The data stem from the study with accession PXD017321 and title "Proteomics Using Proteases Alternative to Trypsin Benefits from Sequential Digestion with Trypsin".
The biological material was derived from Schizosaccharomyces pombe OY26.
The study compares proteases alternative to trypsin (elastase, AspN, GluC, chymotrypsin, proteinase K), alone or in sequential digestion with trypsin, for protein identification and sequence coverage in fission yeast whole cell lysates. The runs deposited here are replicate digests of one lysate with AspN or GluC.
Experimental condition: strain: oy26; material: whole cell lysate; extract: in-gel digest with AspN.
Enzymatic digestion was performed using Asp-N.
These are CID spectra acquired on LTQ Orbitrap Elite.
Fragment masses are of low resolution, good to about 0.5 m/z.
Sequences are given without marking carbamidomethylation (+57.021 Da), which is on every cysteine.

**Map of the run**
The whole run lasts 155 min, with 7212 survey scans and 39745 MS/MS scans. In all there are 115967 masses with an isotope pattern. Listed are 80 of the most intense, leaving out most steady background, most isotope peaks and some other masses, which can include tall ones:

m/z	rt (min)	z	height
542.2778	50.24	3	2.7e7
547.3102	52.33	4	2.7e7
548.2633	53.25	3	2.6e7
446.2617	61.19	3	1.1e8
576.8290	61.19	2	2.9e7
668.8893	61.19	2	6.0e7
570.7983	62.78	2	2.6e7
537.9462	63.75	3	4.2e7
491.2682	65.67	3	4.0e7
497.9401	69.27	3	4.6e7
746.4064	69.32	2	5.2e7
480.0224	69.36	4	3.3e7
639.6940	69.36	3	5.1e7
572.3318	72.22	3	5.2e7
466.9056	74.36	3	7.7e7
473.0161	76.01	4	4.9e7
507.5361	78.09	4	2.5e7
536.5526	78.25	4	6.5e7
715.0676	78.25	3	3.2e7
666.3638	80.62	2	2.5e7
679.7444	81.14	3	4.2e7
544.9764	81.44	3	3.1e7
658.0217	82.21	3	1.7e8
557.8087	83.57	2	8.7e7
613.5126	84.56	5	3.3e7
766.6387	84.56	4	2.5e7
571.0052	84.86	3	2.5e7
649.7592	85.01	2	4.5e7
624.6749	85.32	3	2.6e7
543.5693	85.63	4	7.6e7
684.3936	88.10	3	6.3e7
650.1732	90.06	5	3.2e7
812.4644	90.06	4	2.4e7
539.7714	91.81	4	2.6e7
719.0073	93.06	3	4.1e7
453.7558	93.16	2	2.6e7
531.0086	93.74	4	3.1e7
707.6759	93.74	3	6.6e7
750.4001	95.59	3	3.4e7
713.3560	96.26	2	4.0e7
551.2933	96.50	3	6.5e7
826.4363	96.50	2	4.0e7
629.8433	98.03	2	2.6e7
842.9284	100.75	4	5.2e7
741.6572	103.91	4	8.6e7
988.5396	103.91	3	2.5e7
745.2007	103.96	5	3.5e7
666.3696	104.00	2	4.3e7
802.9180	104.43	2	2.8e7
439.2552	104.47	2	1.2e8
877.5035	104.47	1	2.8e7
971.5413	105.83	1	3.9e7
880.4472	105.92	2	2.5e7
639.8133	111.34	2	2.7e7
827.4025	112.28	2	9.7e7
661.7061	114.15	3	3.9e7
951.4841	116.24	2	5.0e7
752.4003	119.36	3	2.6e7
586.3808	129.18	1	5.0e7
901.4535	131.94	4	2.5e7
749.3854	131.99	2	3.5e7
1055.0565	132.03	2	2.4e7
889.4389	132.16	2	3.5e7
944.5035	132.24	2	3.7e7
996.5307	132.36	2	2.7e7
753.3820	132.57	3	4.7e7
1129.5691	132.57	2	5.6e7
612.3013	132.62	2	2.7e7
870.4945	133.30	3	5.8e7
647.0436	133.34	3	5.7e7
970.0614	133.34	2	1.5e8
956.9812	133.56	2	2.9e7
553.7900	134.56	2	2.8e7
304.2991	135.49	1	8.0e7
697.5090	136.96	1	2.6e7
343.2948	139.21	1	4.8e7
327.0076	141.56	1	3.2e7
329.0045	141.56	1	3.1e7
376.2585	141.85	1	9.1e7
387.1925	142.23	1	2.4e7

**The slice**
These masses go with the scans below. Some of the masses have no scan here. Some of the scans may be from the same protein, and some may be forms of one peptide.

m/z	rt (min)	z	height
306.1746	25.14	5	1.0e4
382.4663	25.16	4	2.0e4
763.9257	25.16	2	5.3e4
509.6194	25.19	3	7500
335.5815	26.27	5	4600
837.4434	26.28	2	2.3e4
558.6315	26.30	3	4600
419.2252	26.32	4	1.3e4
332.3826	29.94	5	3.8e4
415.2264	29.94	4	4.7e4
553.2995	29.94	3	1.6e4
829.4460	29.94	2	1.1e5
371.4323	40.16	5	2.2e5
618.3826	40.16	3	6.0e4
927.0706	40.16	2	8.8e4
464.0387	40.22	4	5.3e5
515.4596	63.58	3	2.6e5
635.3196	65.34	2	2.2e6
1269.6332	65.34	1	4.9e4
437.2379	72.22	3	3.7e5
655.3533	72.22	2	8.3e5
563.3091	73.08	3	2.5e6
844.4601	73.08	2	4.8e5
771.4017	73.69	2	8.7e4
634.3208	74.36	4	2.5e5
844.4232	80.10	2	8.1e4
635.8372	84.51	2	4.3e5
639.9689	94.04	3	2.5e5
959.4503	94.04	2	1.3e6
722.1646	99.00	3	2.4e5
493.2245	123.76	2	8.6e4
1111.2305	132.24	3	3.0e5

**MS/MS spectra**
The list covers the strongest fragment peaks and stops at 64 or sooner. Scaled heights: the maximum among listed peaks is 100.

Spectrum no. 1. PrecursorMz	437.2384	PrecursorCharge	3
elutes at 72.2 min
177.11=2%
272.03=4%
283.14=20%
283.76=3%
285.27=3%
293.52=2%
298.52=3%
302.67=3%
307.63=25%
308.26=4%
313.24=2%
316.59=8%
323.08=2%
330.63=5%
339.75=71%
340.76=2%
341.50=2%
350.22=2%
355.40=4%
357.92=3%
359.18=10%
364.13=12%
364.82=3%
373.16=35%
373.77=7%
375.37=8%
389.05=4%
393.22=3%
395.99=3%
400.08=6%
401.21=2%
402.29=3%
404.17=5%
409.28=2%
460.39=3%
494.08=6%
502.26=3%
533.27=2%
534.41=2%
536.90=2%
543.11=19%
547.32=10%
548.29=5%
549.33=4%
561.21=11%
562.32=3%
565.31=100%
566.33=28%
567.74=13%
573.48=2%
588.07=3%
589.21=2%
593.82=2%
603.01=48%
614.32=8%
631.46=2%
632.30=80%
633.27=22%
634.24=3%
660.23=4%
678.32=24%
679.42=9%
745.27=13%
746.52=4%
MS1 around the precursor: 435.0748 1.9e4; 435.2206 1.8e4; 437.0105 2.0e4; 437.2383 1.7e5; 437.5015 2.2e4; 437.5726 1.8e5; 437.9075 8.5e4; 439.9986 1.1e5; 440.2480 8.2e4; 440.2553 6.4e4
Interpretation: DKSETAIFKIAS
Chance of being right: 0.99
Marked peaks:
- 177.11: y2
- 283.14: y5(2+)
- 307.63: b6-H2O(2+)
- 316.59: b6(2+)
- 339.75: y6(2+)
- 364.13: b7-H2O(2+)
- 373.16: b7(2+)
- 375.37: y7(2+)
- 543.11: b5-H2O
- 547.32: y5-H2O
- 561.21: b5
- 562.32: b5 M+1
- 565.31: y5
- 566.33: y5 M+1
- 567.74: b10(2+)
- 603.01: b11(2+)
- 632.30: b6
- 633.27: b6 M+1
- 678.32: y6
- 679.42: y6 M+1
- 745.27: b7

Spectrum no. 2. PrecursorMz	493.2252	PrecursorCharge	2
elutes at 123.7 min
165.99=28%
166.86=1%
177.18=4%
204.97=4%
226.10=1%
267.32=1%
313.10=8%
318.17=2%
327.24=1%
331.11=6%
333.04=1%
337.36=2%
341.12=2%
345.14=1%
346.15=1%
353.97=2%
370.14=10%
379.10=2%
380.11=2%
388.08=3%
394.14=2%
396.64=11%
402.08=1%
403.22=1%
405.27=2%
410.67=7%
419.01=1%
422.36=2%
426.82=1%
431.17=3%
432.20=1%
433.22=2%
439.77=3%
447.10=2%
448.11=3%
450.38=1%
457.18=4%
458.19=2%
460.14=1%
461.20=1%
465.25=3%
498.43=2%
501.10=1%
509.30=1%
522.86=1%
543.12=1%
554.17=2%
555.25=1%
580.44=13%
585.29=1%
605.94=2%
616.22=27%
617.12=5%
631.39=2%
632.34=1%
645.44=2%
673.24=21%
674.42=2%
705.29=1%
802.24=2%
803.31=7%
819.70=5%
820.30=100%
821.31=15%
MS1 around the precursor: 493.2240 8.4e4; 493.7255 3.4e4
Interpretation: DPQFQGFF
Chance of being right: 0.99
Marked peaks:
- 165.99: y1
- 313.10: y2 or a3
- 370.14: y3
- 616.22: b5
- 617.12: b5 M+1
- 673.24: b6
- 674.42: b6 M+1
- 803.31: b7-NH3
- 820.30: b7
- 821.31: b7 M+1

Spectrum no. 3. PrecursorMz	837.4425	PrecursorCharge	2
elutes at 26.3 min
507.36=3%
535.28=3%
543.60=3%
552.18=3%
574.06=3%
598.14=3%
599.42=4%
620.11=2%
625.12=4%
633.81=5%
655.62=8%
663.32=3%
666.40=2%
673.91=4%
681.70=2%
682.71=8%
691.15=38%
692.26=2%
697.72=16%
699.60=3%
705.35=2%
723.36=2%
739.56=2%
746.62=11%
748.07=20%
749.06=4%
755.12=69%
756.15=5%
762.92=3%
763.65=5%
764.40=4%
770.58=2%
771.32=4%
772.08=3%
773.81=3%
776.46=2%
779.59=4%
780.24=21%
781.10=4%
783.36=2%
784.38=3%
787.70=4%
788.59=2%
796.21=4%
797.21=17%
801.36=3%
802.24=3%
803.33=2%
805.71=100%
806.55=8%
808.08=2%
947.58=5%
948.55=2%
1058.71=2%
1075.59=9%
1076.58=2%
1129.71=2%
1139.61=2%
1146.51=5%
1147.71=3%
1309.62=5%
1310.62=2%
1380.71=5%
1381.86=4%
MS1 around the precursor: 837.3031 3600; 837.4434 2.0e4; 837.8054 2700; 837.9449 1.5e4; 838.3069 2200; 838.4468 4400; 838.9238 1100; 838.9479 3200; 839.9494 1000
Interpretation: DYKKRQQKAYAKM[Oxidation]
Chance of being right: 0.99
Marked peaks:
- 507.36: a4
- 535.28: b4
- 599.42: y5
- 655.62: b10(2+)
- 663.32: a5
- 691.15: b5 or b11(2+)
- 755.12: b12(2+)
- 780.24: y12(2+)
- 801.36: b6-H2O
- 947.58: b7
- 948.55: b7 M+1
- 1075.59: b8
- 1076.58: b8 M+1
- 1129.71: b9-NH3
- 1139.61: y9
- 1146.51: b9
- 1147.71: b9 M+1
- 1309.62: b10
- 1310.62: b10 M+1
- 1380.71: b11
- 1381.86: b11 M+1

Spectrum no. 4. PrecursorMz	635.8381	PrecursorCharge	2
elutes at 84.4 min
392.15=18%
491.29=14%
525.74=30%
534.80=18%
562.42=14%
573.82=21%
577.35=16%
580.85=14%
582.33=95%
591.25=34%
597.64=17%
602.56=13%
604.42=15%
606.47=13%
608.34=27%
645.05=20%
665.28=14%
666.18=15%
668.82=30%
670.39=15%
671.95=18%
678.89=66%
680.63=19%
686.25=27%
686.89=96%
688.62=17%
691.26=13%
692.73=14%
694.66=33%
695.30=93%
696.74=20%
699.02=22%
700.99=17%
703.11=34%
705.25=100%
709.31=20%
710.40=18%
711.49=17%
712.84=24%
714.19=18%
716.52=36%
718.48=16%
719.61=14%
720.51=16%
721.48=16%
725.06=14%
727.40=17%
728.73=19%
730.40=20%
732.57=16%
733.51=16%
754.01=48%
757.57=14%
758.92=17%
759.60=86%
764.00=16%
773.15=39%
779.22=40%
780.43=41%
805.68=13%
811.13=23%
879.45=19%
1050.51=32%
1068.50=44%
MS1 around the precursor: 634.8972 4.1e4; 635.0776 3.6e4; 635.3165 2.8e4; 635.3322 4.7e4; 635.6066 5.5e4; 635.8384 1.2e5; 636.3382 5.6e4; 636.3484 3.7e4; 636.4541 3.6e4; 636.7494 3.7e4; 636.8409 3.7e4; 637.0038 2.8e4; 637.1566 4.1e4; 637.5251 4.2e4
Interpretation: DYLVANKYTIA
Chance of being right: 0.99
Marked peaks:
- 392.15: b3
- 491.29: b4
- 562.42: b5
- 577.35: y5-H2O
- 709.31: y6
- 780.43: y7
- 879.45: y8
- 1050.51: b9-H2O
- 1068.50: b9

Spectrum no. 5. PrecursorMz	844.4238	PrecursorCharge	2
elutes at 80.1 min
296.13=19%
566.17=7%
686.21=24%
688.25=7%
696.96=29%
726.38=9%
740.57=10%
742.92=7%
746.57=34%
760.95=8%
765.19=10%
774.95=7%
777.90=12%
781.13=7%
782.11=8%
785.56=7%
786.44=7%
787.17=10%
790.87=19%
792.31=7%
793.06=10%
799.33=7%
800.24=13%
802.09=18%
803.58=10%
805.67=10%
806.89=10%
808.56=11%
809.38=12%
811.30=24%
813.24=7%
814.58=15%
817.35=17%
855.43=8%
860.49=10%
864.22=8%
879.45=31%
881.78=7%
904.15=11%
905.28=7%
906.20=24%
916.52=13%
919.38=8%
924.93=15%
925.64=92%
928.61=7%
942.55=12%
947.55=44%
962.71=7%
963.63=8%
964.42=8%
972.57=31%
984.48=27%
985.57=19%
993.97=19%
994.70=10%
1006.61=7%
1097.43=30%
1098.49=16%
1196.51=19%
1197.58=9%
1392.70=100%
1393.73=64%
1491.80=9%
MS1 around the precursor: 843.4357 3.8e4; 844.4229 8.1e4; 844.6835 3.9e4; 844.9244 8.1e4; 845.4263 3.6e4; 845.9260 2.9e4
Interpretation: PVVPVVIEECGTCTK
Chance of being right: 0.99
Marked peaks:
- 296.13: b3
- 566.17: y5
- 696.96: y12(2+)
- 726.38: y6
- 746.57: y13(2+)
- 855.43: y7
- 962.71: b9
- 984.48: y8
- 985.57: y8 M+1
- 1097.43: y9
- 1098.49: y9 M+1
- 1196.51: y10
- 1197.58: y10 M+1
- 1392.70: y12
- 1393.73: y12 M+1
- 1491.80: y13

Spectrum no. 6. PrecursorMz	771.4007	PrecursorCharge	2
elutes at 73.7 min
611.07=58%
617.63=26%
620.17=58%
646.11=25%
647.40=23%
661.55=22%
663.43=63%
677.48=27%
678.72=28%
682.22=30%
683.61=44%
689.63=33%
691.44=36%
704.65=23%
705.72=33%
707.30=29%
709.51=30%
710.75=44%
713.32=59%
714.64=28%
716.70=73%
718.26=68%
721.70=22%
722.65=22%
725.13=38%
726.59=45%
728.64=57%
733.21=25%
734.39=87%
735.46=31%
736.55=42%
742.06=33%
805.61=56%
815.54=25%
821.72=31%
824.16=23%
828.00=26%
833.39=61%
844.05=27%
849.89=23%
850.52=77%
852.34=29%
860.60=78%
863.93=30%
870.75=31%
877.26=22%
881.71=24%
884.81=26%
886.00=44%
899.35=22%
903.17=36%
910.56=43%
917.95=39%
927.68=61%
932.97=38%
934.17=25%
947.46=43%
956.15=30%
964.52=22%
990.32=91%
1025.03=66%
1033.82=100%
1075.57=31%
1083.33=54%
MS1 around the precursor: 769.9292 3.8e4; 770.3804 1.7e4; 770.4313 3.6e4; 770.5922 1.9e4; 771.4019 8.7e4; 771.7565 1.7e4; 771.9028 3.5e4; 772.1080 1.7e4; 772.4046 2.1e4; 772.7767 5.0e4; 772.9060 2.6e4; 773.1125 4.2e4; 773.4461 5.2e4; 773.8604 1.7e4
Interpretation: DRDYLVANKYTIA
Chance of being right: 0.35
Also possible: something unlisted, 0.65
Marked peaks:
- 663.43: b5
- 709.51: y6
- 815.54: b7-H2O
- 833.39: b7
- 947.46: b8
- 1075.57: b9

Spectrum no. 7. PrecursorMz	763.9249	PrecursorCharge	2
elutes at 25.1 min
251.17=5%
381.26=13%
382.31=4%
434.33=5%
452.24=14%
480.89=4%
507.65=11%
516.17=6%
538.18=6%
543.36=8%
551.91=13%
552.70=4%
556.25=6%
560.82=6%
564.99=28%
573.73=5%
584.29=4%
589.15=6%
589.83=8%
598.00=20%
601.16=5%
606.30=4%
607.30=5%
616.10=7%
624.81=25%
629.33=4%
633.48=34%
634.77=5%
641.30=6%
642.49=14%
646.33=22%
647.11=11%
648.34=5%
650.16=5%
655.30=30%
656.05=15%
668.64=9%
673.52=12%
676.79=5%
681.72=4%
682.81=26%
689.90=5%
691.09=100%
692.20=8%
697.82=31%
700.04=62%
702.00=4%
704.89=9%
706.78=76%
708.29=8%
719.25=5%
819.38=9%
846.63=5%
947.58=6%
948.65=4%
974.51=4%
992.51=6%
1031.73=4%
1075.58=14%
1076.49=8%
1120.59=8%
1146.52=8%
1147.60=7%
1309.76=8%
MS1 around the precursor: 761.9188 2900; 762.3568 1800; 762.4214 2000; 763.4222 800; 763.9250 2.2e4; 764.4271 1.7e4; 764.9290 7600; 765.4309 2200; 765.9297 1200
Against scan 3, this peptide measures about 147.04 Da lighter. Recurring here: scan 3's b7, b8, b9, b10 and b10(2+). Moved by the same mass, divided by the ion's charge: scan 3's y5 to 452.24 (y4 here), y9 to 992.51 (y8 here), y12(2+) to 706.78 (y11(2+) here).
Interpretation: DYKKRQQKAYAK
Chance of being right: 0.99
Marked peaks:
- 251.17: a2
- 381.26: y3
- 382.31: y3 M+1
- 452.24: y4
- 560.82: y9(2+)
- 624.81: y10(2+)
- 655.30: b10(2+)
- 691.09: b11(2+)
- 706.78: y11(2+)
- 708.29: y6
- 819.38: b6
- 947.58: b7
- 948.65: b7 M+1
- 974.51: y8-H2O
- 992.51: y8
- 1075.58: b8
- 1076.49: b8 M+1
- 1120.59: y9
- 1146.52: b9
- 1147.60: b9 M+1
- 1309.76: b10

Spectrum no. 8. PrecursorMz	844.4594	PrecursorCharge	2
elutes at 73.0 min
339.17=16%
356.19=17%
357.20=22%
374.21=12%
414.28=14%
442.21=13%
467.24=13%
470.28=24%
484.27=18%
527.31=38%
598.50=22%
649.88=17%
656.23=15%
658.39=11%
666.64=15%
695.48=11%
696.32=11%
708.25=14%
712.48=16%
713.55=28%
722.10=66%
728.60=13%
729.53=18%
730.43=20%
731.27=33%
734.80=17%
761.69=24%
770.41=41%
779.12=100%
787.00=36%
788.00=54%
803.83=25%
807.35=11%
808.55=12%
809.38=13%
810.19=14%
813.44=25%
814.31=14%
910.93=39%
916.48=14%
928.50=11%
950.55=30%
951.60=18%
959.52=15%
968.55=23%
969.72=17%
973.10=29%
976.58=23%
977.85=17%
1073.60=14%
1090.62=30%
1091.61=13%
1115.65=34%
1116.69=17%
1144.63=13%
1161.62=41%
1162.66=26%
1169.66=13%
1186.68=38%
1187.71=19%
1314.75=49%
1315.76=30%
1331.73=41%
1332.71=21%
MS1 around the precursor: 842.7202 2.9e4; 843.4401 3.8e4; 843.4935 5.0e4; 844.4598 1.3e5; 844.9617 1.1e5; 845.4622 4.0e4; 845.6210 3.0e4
Interpretation: DLKGIANKQFAQQNL
Chance of being right: 0.99
Marked peaks:
- 339.17: b3-H2O
- 356.19: y3-H2O
- 357.20: b3
- 374.21: y3
- 414.28: b4
- 484.27: y4-H2O
- 527.31: b5
- 598.50: b6
- 666.64: y12(2+)
- 695.48: b7-NH3
- 712.48: b7
- 722.10: b13(2+)
- 730.43: y13(2+)
- 779.12: b14(2+)
- 787.00: y14(2+)
- 950.55: b9-H2O
- 951.60: b9-H2O M+1
- 959.52: y8-NH3
- 968.55: b9
- 969.72: b9 M+1
- 976.58: y8
- 1073.60: y9-NH3
- 1090.62: y9
- 1091.61: y9 M+1
- 1115.65: b10
- 1116.69: b10 M+1
- 1144.63: y10-NH3
- 1161.62: y10
- 1162.66: y10 M+1
- 1169.66: b11-NH3
- 1186.68: b11
- 1187.71: b11 M+1
- 1314.75: b12
- 1315.76: b12 M+1
- 1331.73: y12
- 1332.71: y12 M+1

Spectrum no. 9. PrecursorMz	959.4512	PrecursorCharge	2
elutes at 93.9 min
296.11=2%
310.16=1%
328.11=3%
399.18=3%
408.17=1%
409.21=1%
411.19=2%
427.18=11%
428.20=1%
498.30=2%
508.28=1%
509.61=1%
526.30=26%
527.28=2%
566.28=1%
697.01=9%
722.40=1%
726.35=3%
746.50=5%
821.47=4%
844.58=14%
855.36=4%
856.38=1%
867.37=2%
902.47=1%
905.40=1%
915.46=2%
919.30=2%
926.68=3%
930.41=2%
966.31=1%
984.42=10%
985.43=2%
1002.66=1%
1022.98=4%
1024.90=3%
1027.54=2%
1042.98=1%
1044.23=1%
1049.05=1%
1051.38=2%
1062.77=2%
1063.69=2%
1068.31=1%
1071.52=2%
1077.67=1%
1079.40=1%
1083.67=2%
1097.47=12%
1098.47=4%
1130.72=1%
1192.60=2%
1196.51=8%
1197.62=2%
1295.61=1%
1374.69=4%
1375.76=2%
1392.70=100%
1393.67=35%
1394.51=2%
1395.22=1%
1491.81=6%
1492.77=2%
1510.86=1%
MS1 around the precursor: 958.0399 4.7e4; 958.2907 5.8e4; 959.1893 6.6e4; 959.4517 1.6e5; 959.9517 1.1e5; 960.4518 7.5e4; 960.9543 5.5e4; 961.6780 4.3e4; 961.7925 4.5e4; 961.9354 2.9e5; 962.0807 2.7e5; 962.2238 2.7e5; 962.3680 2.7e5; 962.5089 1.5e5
Compared with scan 5, the neutral mass is about 230.05 Da heavier. The peaks in common include that scan's y7, y8, y9, y10, y12, y12(2+), y13 and y13(2+). Moved by the same mass: scan 5's b3 to 526.30 (b5 here).
Interpretation: DDPVVPVVIEECGTCTK
Chance of being right: 0.99
Marked peaks:
- 328.11: b3
- 399.18: a4
- 427.18: b4
- 428.20: b4 M+1
- 498.30: a5
- 526.30: b5
- 527.28: b5 M+1
- 697.01: y12(2+)
- 726.35: y6
- 746.50: y13(2+)
- 821.47: b8
- 844.58: y15(2+)
- 855.36: y7
- 856.38: y7 M+1
- 984.42: y8
- 985.43: y8 M+1
- 1097.47: y9
- 1098.47: y9 M+1
- 1196.51: y10
- 1197.62: y10 M+1
- 1374.69: y12-H2O
- 1375.76: y12-H2O M+1
- 1392.70: y12
- 1393.67: y12 M+1
- 1491.81: y13

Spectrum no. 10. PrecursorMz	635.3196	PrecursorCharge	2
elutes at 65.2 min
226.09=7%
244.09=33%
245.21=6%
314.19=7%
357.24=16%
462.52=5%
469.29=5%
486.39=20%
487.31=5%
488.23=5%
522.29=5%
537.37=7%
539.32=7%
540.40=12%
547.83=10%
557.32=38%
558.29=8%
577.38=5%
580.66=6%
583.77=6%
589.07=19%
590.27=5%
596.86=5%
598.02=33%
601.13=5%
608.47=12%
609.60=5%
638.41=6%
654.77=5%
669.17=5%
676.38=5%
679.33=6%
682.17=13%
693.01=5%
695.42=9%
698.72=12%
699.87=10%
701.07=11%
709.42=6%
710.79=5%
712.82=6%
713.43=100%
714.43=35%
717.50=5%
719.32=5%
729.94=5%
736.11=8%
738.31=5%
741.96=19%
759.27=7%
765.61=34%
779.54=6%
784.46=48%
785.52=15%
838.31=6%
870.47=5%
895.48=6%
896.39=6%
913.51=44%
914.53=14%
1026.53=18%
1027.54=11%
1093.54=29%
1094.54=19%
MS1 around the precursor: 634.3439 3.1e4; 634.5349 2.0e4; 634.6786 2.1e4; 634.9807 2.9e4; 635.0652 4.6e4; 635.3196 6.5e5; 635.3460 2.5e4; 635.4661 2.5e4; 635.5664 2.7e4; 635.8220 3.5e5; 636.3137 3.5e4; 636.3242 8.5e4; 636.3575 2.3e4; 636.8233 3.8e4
Interpretation: DQIEAPKPDVTG
Chance of being right: 0.99
Marked peaks:
- 226.09: b2-H2O
- 244.09: b2
- 357.24: b3
- 469.29: b4-NH3
- 486.39: b4
- 487.31: b4 M+1
- 488.23: y5
- 539.32: b5-H2O
- 540.40: b5-NH3
- 557.32: b5
- 558.29: b5 M+1
- 598.02: b11(2+)
- 695.42: y7-H2O
- 713.43: y7
- 714.43: y7 M+1
- 784.46: y8
- 785.52: y8 M+1
- 895.48: y9-H2O
- 896.39: y9-NH3
- 913.51: y9
- 914.53: y9 M+1
- 1026.53: y10
- 1027.54: y10 M+1
- 1093.54: b10
- 1094.54: b10 M+1

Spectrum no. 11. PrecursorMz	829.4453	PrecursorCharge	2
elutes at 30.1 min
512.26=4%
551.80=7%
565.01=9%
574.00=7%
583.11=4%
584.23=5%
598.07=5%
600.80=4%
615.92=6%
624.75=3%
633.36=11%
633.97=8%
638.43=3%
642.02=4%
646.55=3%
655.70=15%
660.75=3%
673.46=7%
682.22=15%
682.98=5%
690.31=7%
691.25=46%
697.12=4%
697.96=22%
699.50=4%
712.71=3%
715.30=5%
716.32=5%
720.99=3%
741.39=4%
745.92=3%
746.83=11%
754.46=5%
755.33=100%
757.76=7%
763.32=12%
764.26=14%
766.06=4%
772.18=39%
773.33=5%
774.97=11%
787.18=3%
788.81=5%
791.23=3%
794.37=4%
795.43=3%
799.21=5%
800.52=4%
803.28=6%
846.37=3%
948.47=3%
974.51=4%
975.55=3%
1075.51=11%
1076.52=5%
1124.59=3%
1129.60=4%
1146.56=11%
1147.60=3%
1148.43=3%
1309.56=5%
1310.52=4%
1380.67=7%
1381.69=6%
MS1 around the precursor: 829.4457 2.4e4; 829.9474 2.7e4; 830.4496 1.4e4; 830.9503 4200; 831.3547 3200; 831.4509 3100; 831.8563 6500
Relative to scan 3, the neutral mass is about 15.99 Da lighter. The peaks in common include that scan's b8, b9, b10, b10(2+), b11 and b12(2+). Shifted by that mass, divided by the ion's charge: that scan's y5 to 583.11, y12(2+) to 772.18.
Interpretation: DYKKRQQKAYAKM
Chance of being right: 0.99
Marked peaks:
- 512.26: y4
- 583.11: y5
- 655.70: b10(2+)
- 673.46: b5-H2O
- 691.25: b5
- 755.33: b12(2+)
- 772.18: y12(2+)
- 1075.51: b8
- 1076.52: b8 M+1
- 1129.60: b9-NH3
- 1146.56: b9
- 1147.60: b9 M+1
- 1309.56: b10
- 1310.52: b10 M+1
- 1380.67: b11
- 1381.69: b11 M+1

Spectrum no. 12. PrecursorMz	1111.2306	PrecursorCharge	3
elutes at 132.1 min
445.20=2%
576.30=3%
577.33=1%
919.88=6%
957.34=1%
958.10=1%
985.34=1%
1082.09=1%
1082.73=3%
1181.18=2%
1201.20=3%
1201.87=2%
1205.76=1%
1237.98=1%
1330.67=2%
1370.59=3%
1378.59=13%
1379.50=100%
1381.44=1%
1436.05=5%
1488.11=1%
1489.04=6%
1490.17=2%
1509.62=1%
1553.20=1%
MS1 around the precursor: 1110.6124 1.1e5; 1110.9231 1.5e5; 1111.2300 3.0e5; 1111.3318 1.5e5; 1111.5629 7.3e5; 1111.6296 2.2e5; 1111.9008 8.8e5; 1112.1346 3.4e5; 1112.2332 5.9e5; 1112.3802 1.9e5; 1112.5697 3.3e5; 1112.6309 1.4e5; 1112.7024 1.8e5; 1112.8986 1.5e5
Interpretation: DLSFIPWNYNLGGLFGEGKFSFKEEVPQL
Chance of being right: 0.60
Also possible: something unlisted, 0.40
Marked peaks:
- 445.20: b4-H2O
- 576.30: b5
- 577.33: b5 M+1
- 1378.59: y24(2+)

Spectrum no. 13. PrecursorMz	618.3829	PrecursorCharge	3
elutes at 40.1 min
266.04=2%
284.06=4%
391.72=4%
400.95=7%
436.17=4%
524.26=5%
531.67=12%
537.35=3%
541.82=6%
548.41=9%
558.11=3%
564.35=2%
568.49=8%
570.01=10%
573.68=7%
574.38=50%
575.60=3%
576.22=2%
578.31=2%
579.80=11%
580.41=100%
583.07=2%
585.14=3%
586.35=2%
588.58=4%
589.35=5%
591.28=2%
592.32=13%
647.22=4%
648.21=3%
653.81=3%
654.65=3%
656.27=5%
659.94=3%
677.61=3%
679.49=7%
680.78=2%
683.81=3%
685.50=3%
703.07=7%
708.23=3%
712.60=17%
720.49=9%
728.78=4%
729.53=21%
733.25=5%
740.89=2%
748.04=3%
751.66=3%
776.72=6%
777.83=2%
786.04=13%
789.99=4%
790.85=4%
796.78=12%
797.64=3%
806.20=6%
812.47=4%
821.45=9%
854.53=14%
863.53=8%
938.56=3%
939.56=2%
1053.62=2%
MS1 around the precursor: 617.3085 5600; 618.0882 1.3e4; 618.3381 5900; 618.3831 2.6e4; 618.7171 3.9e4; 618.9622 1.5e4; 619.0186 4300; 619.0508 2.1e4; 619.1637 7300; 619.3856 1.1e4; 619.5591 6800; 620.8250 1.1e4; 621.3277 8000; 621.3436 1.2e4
Interpretation: DPAISKKLAEIRQKKK
Chance of being right: 0.99
Marked peaks:
- 284.06: b3
- 548.41: y9-H2O(2+)
- 570.01: b15(3+)
- 580.41: y15(3+)
- 685.50: y11(2+)
- 789.99: b14(2+)
- 821.45: y14(2+)
- 1053.62: b10

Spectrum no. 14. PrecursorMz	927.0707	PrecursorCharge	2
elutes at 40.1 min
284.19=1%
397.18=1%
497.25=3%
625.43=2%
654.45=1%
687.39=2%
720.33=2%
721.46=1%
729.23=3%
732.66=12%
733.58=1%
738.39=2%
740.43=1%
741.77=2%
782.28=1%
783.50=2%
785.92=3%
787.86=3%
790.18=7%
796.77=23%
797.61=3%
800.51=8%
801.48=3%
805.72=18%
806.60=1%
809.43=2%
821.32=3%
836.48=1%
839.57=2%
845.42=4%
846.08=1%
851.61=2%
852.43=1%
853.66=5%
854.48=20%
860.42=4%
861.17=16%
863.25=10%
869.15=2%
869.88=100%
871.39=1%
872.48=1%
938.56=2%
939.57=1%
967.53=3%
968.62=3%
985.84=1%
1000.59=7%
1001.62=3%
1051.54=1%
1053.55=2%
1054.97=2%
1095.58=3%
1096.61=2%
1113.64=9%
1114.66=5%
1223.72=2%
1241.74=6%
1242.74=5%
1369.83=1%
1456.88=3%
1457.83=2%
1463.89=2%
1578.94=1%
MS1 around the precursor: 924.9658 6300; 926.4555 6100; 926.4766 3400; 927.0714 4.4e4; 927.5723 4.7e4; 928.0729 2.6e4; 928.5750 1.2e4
Interpretation: DPAISKKLAEIRQKKK
Chance of being right: 0.99
Marked peaks:
- 397.18: b4
- 687.39: y5
- 729.23: y12(2+)
- 740.43: b7
- 783.50: y6-NH3
- 800.51: y6
- 801.48: y6 M+1
- 853.66: b8
- 854.48: b15(2+)
- 869.88: y15(2+)
- 1000.59: y8
- 1001.62: y8 M+1
- 1053.55: b10
- 1095.58: y9-H2O
- 1113.64: y9
- 1114.66: y9 M+1
- 1241.74: y10
- 1242.74: y10 M+1
- 1456.88: y12
- 1457.83: y12 M+1
- 1578.94: b14

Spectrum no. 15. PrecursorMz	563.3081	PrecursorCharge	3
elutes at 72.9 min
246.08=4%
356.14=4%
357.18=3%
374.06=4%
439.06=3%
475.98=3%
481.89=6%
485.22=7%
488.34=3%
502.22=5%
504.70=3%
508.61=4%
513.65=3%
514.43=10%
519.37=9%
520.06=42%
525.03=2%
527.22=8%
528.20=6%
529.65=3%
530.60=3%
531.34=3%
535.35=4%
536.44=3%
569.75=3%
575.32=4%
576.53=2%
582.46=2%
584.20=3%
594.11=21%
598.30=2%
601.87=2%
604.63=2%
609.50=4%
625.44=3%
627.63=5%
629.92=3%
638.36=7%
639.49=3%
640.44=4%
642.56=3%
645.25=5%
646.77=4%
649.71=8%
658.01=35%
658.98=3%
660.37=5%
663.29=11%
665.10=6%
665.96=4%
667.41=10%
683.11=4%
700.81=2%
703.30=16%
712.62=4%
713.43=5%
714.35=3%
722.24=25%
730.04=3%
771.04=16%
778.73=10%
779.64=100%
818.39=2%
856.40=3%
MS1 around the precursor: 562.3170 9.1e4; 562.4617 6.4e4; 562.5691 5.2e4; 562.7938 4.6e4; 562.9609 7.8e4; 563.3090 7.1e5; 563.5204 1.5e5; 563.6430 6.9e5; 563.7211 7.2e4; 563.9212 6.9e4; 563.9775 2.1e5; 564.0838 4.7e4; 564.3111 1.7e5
Interpretation: DLKGIANKQFAQQNL
Chance of being right: 0.98
Marked peaks:
- 246.08: y2
- 502.22: y4
- 520.06: b14(3+)
- 594.11: b11(2+)
- 598.30: b6
- 658.01: b12(2+)
- 703.30: y6-NH3
- 722.24: b13(2+)
- 778.73: b14(2+) or y14-NH3(2+)

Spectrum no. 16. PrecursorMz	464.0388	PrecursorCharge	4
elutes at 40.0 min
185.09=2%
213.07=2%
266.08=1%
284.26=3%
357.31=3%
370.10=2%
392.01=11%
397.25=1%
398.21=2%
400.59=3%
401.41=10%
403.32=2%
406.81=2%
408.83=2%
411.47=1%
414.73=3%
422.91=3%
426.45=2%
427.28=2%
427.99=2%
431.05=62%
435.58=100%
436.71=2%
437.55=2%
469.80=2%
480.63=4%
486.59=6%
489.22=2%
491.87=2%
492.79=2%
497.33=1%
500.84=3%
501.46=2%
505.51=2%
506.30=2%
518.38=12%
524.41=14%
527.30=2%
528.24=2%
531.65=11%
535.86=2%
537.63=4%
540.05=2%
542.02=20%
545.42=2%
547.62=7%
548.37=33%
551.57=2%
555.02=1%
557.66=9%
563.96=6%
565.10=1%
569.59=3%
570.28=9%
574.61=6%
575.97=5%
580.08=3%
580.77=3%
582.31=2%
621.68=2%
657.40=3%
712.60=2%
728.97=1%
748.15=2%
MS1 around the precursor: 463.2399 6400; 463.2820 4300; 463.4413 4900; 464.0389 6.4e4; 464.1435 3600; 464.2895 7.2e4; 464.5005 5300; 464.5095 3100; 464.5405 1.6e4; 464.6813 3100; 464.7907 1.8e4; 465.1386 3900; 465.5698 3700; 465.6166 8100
Interpretation: DPAISKKLAEIRQKKK
Chance of being right: 0.99
Marked peaks:
- 185.09: a2
- 213.07: b2
- 284.26: b3
- 403.32: y3
- 500.84: y8(2+)
- 518.38: b10-H2O(2+) or y13-H2O(3+)
- 524.41: y13(3+)
- 531.65: y4
- 542.02: y14-H2O(3+) or y14-NH3(3+)
- 557.66: y9(2+)

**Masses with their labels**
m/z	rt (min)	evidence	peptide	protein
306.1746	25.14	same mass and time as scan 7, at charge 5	DYKKRQQKAYAK	wis2
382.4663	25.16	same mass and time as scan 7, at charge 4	DYKKRQQKAYAK	wis2
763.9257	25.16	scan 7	DYKKRQQKAYAK	wis2
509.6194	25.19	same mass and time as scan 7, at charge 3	DYKKRQQKAYAK	wis2
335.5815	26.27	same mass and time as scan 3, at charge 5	DYKKRQQKAYAKM[Oxidation]	wis2
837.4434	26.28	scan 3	DYKKRQQKAYAKM[Oxidation]	wis2
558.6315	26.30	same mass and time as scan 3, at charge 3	DYKKRQQKAYAKM[Oxidation]	wis2
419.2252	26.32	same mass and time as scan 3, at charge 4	DYKKRQQKAYAKM[Oxidation]	wis2
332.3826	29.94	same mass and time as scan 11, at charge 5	DYKKRQQKAYAKM	wis2
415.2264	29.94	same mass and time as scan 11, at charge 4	DYKKRQQKAYAKM	wis2
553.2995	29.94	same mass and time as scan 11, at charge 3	DYKKRQQKAYAKM	wis2
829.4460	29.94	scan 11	DYKKRQQKAYAKM	wis2
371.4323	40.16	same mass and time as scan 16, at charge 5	DPAISKKLAEIRQKKK	wis2
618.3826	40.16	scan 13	DPAISKKLAEIRQKKK	wis2
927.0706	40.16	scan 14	DPAISKKLAEIRQKKK	wis2
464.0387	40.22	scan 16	DPAISKKLAEIRQKKK	wis2
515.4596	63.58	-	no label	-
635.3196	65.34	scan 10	DQIEAPKPDVTG	wis2
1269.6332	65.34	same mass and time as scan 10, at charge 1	DQIEAPKPDVTG	wis2
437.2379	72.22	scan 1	DKSETAIFKIAS	wis2
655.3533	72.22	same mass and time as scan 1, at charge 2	DKSETAIFKIAS	wis2
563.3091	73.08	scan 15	DLKGIANKQFAQQNL	wis2
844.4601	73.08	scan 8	DLKGIANKQFAQQNL	wis2
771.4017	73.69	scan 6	DRDYLVANKYTIA (only a guess)	gst2, if the peptide is right
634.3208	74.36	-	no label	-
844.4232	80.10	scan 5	PVVPVVIEECGTCTK	wis2
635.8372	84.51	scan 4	DYLVANKYTIA	gst2
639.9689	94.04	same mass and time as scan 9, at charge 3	DDPVVPVVIEECGTCTK	wis2
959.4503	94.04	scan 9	DDPVVPVVIEECGTCTK	wis2
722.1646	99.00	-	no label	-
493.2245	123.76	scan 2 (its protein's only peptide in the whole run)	DPQFQGFF	SPBC3D6.06c (rests on one peptide)
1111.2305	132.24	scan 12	DLSFIPWNYNLGGLFGEGKFSFKEEVPQL (uncertain)	gst2, if the peptide is right

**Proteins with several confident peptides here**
- Scans 1, 3, 5, 7, 8, 9, 10, 11, 13, 14, 15 and 16: 8 peptides of 40 kDa peptidyl-prolyl cis-trans isomerase (wis2, Q11004). These scans cover residues 153-181, 194-220 and 326-354 of its 356 residues.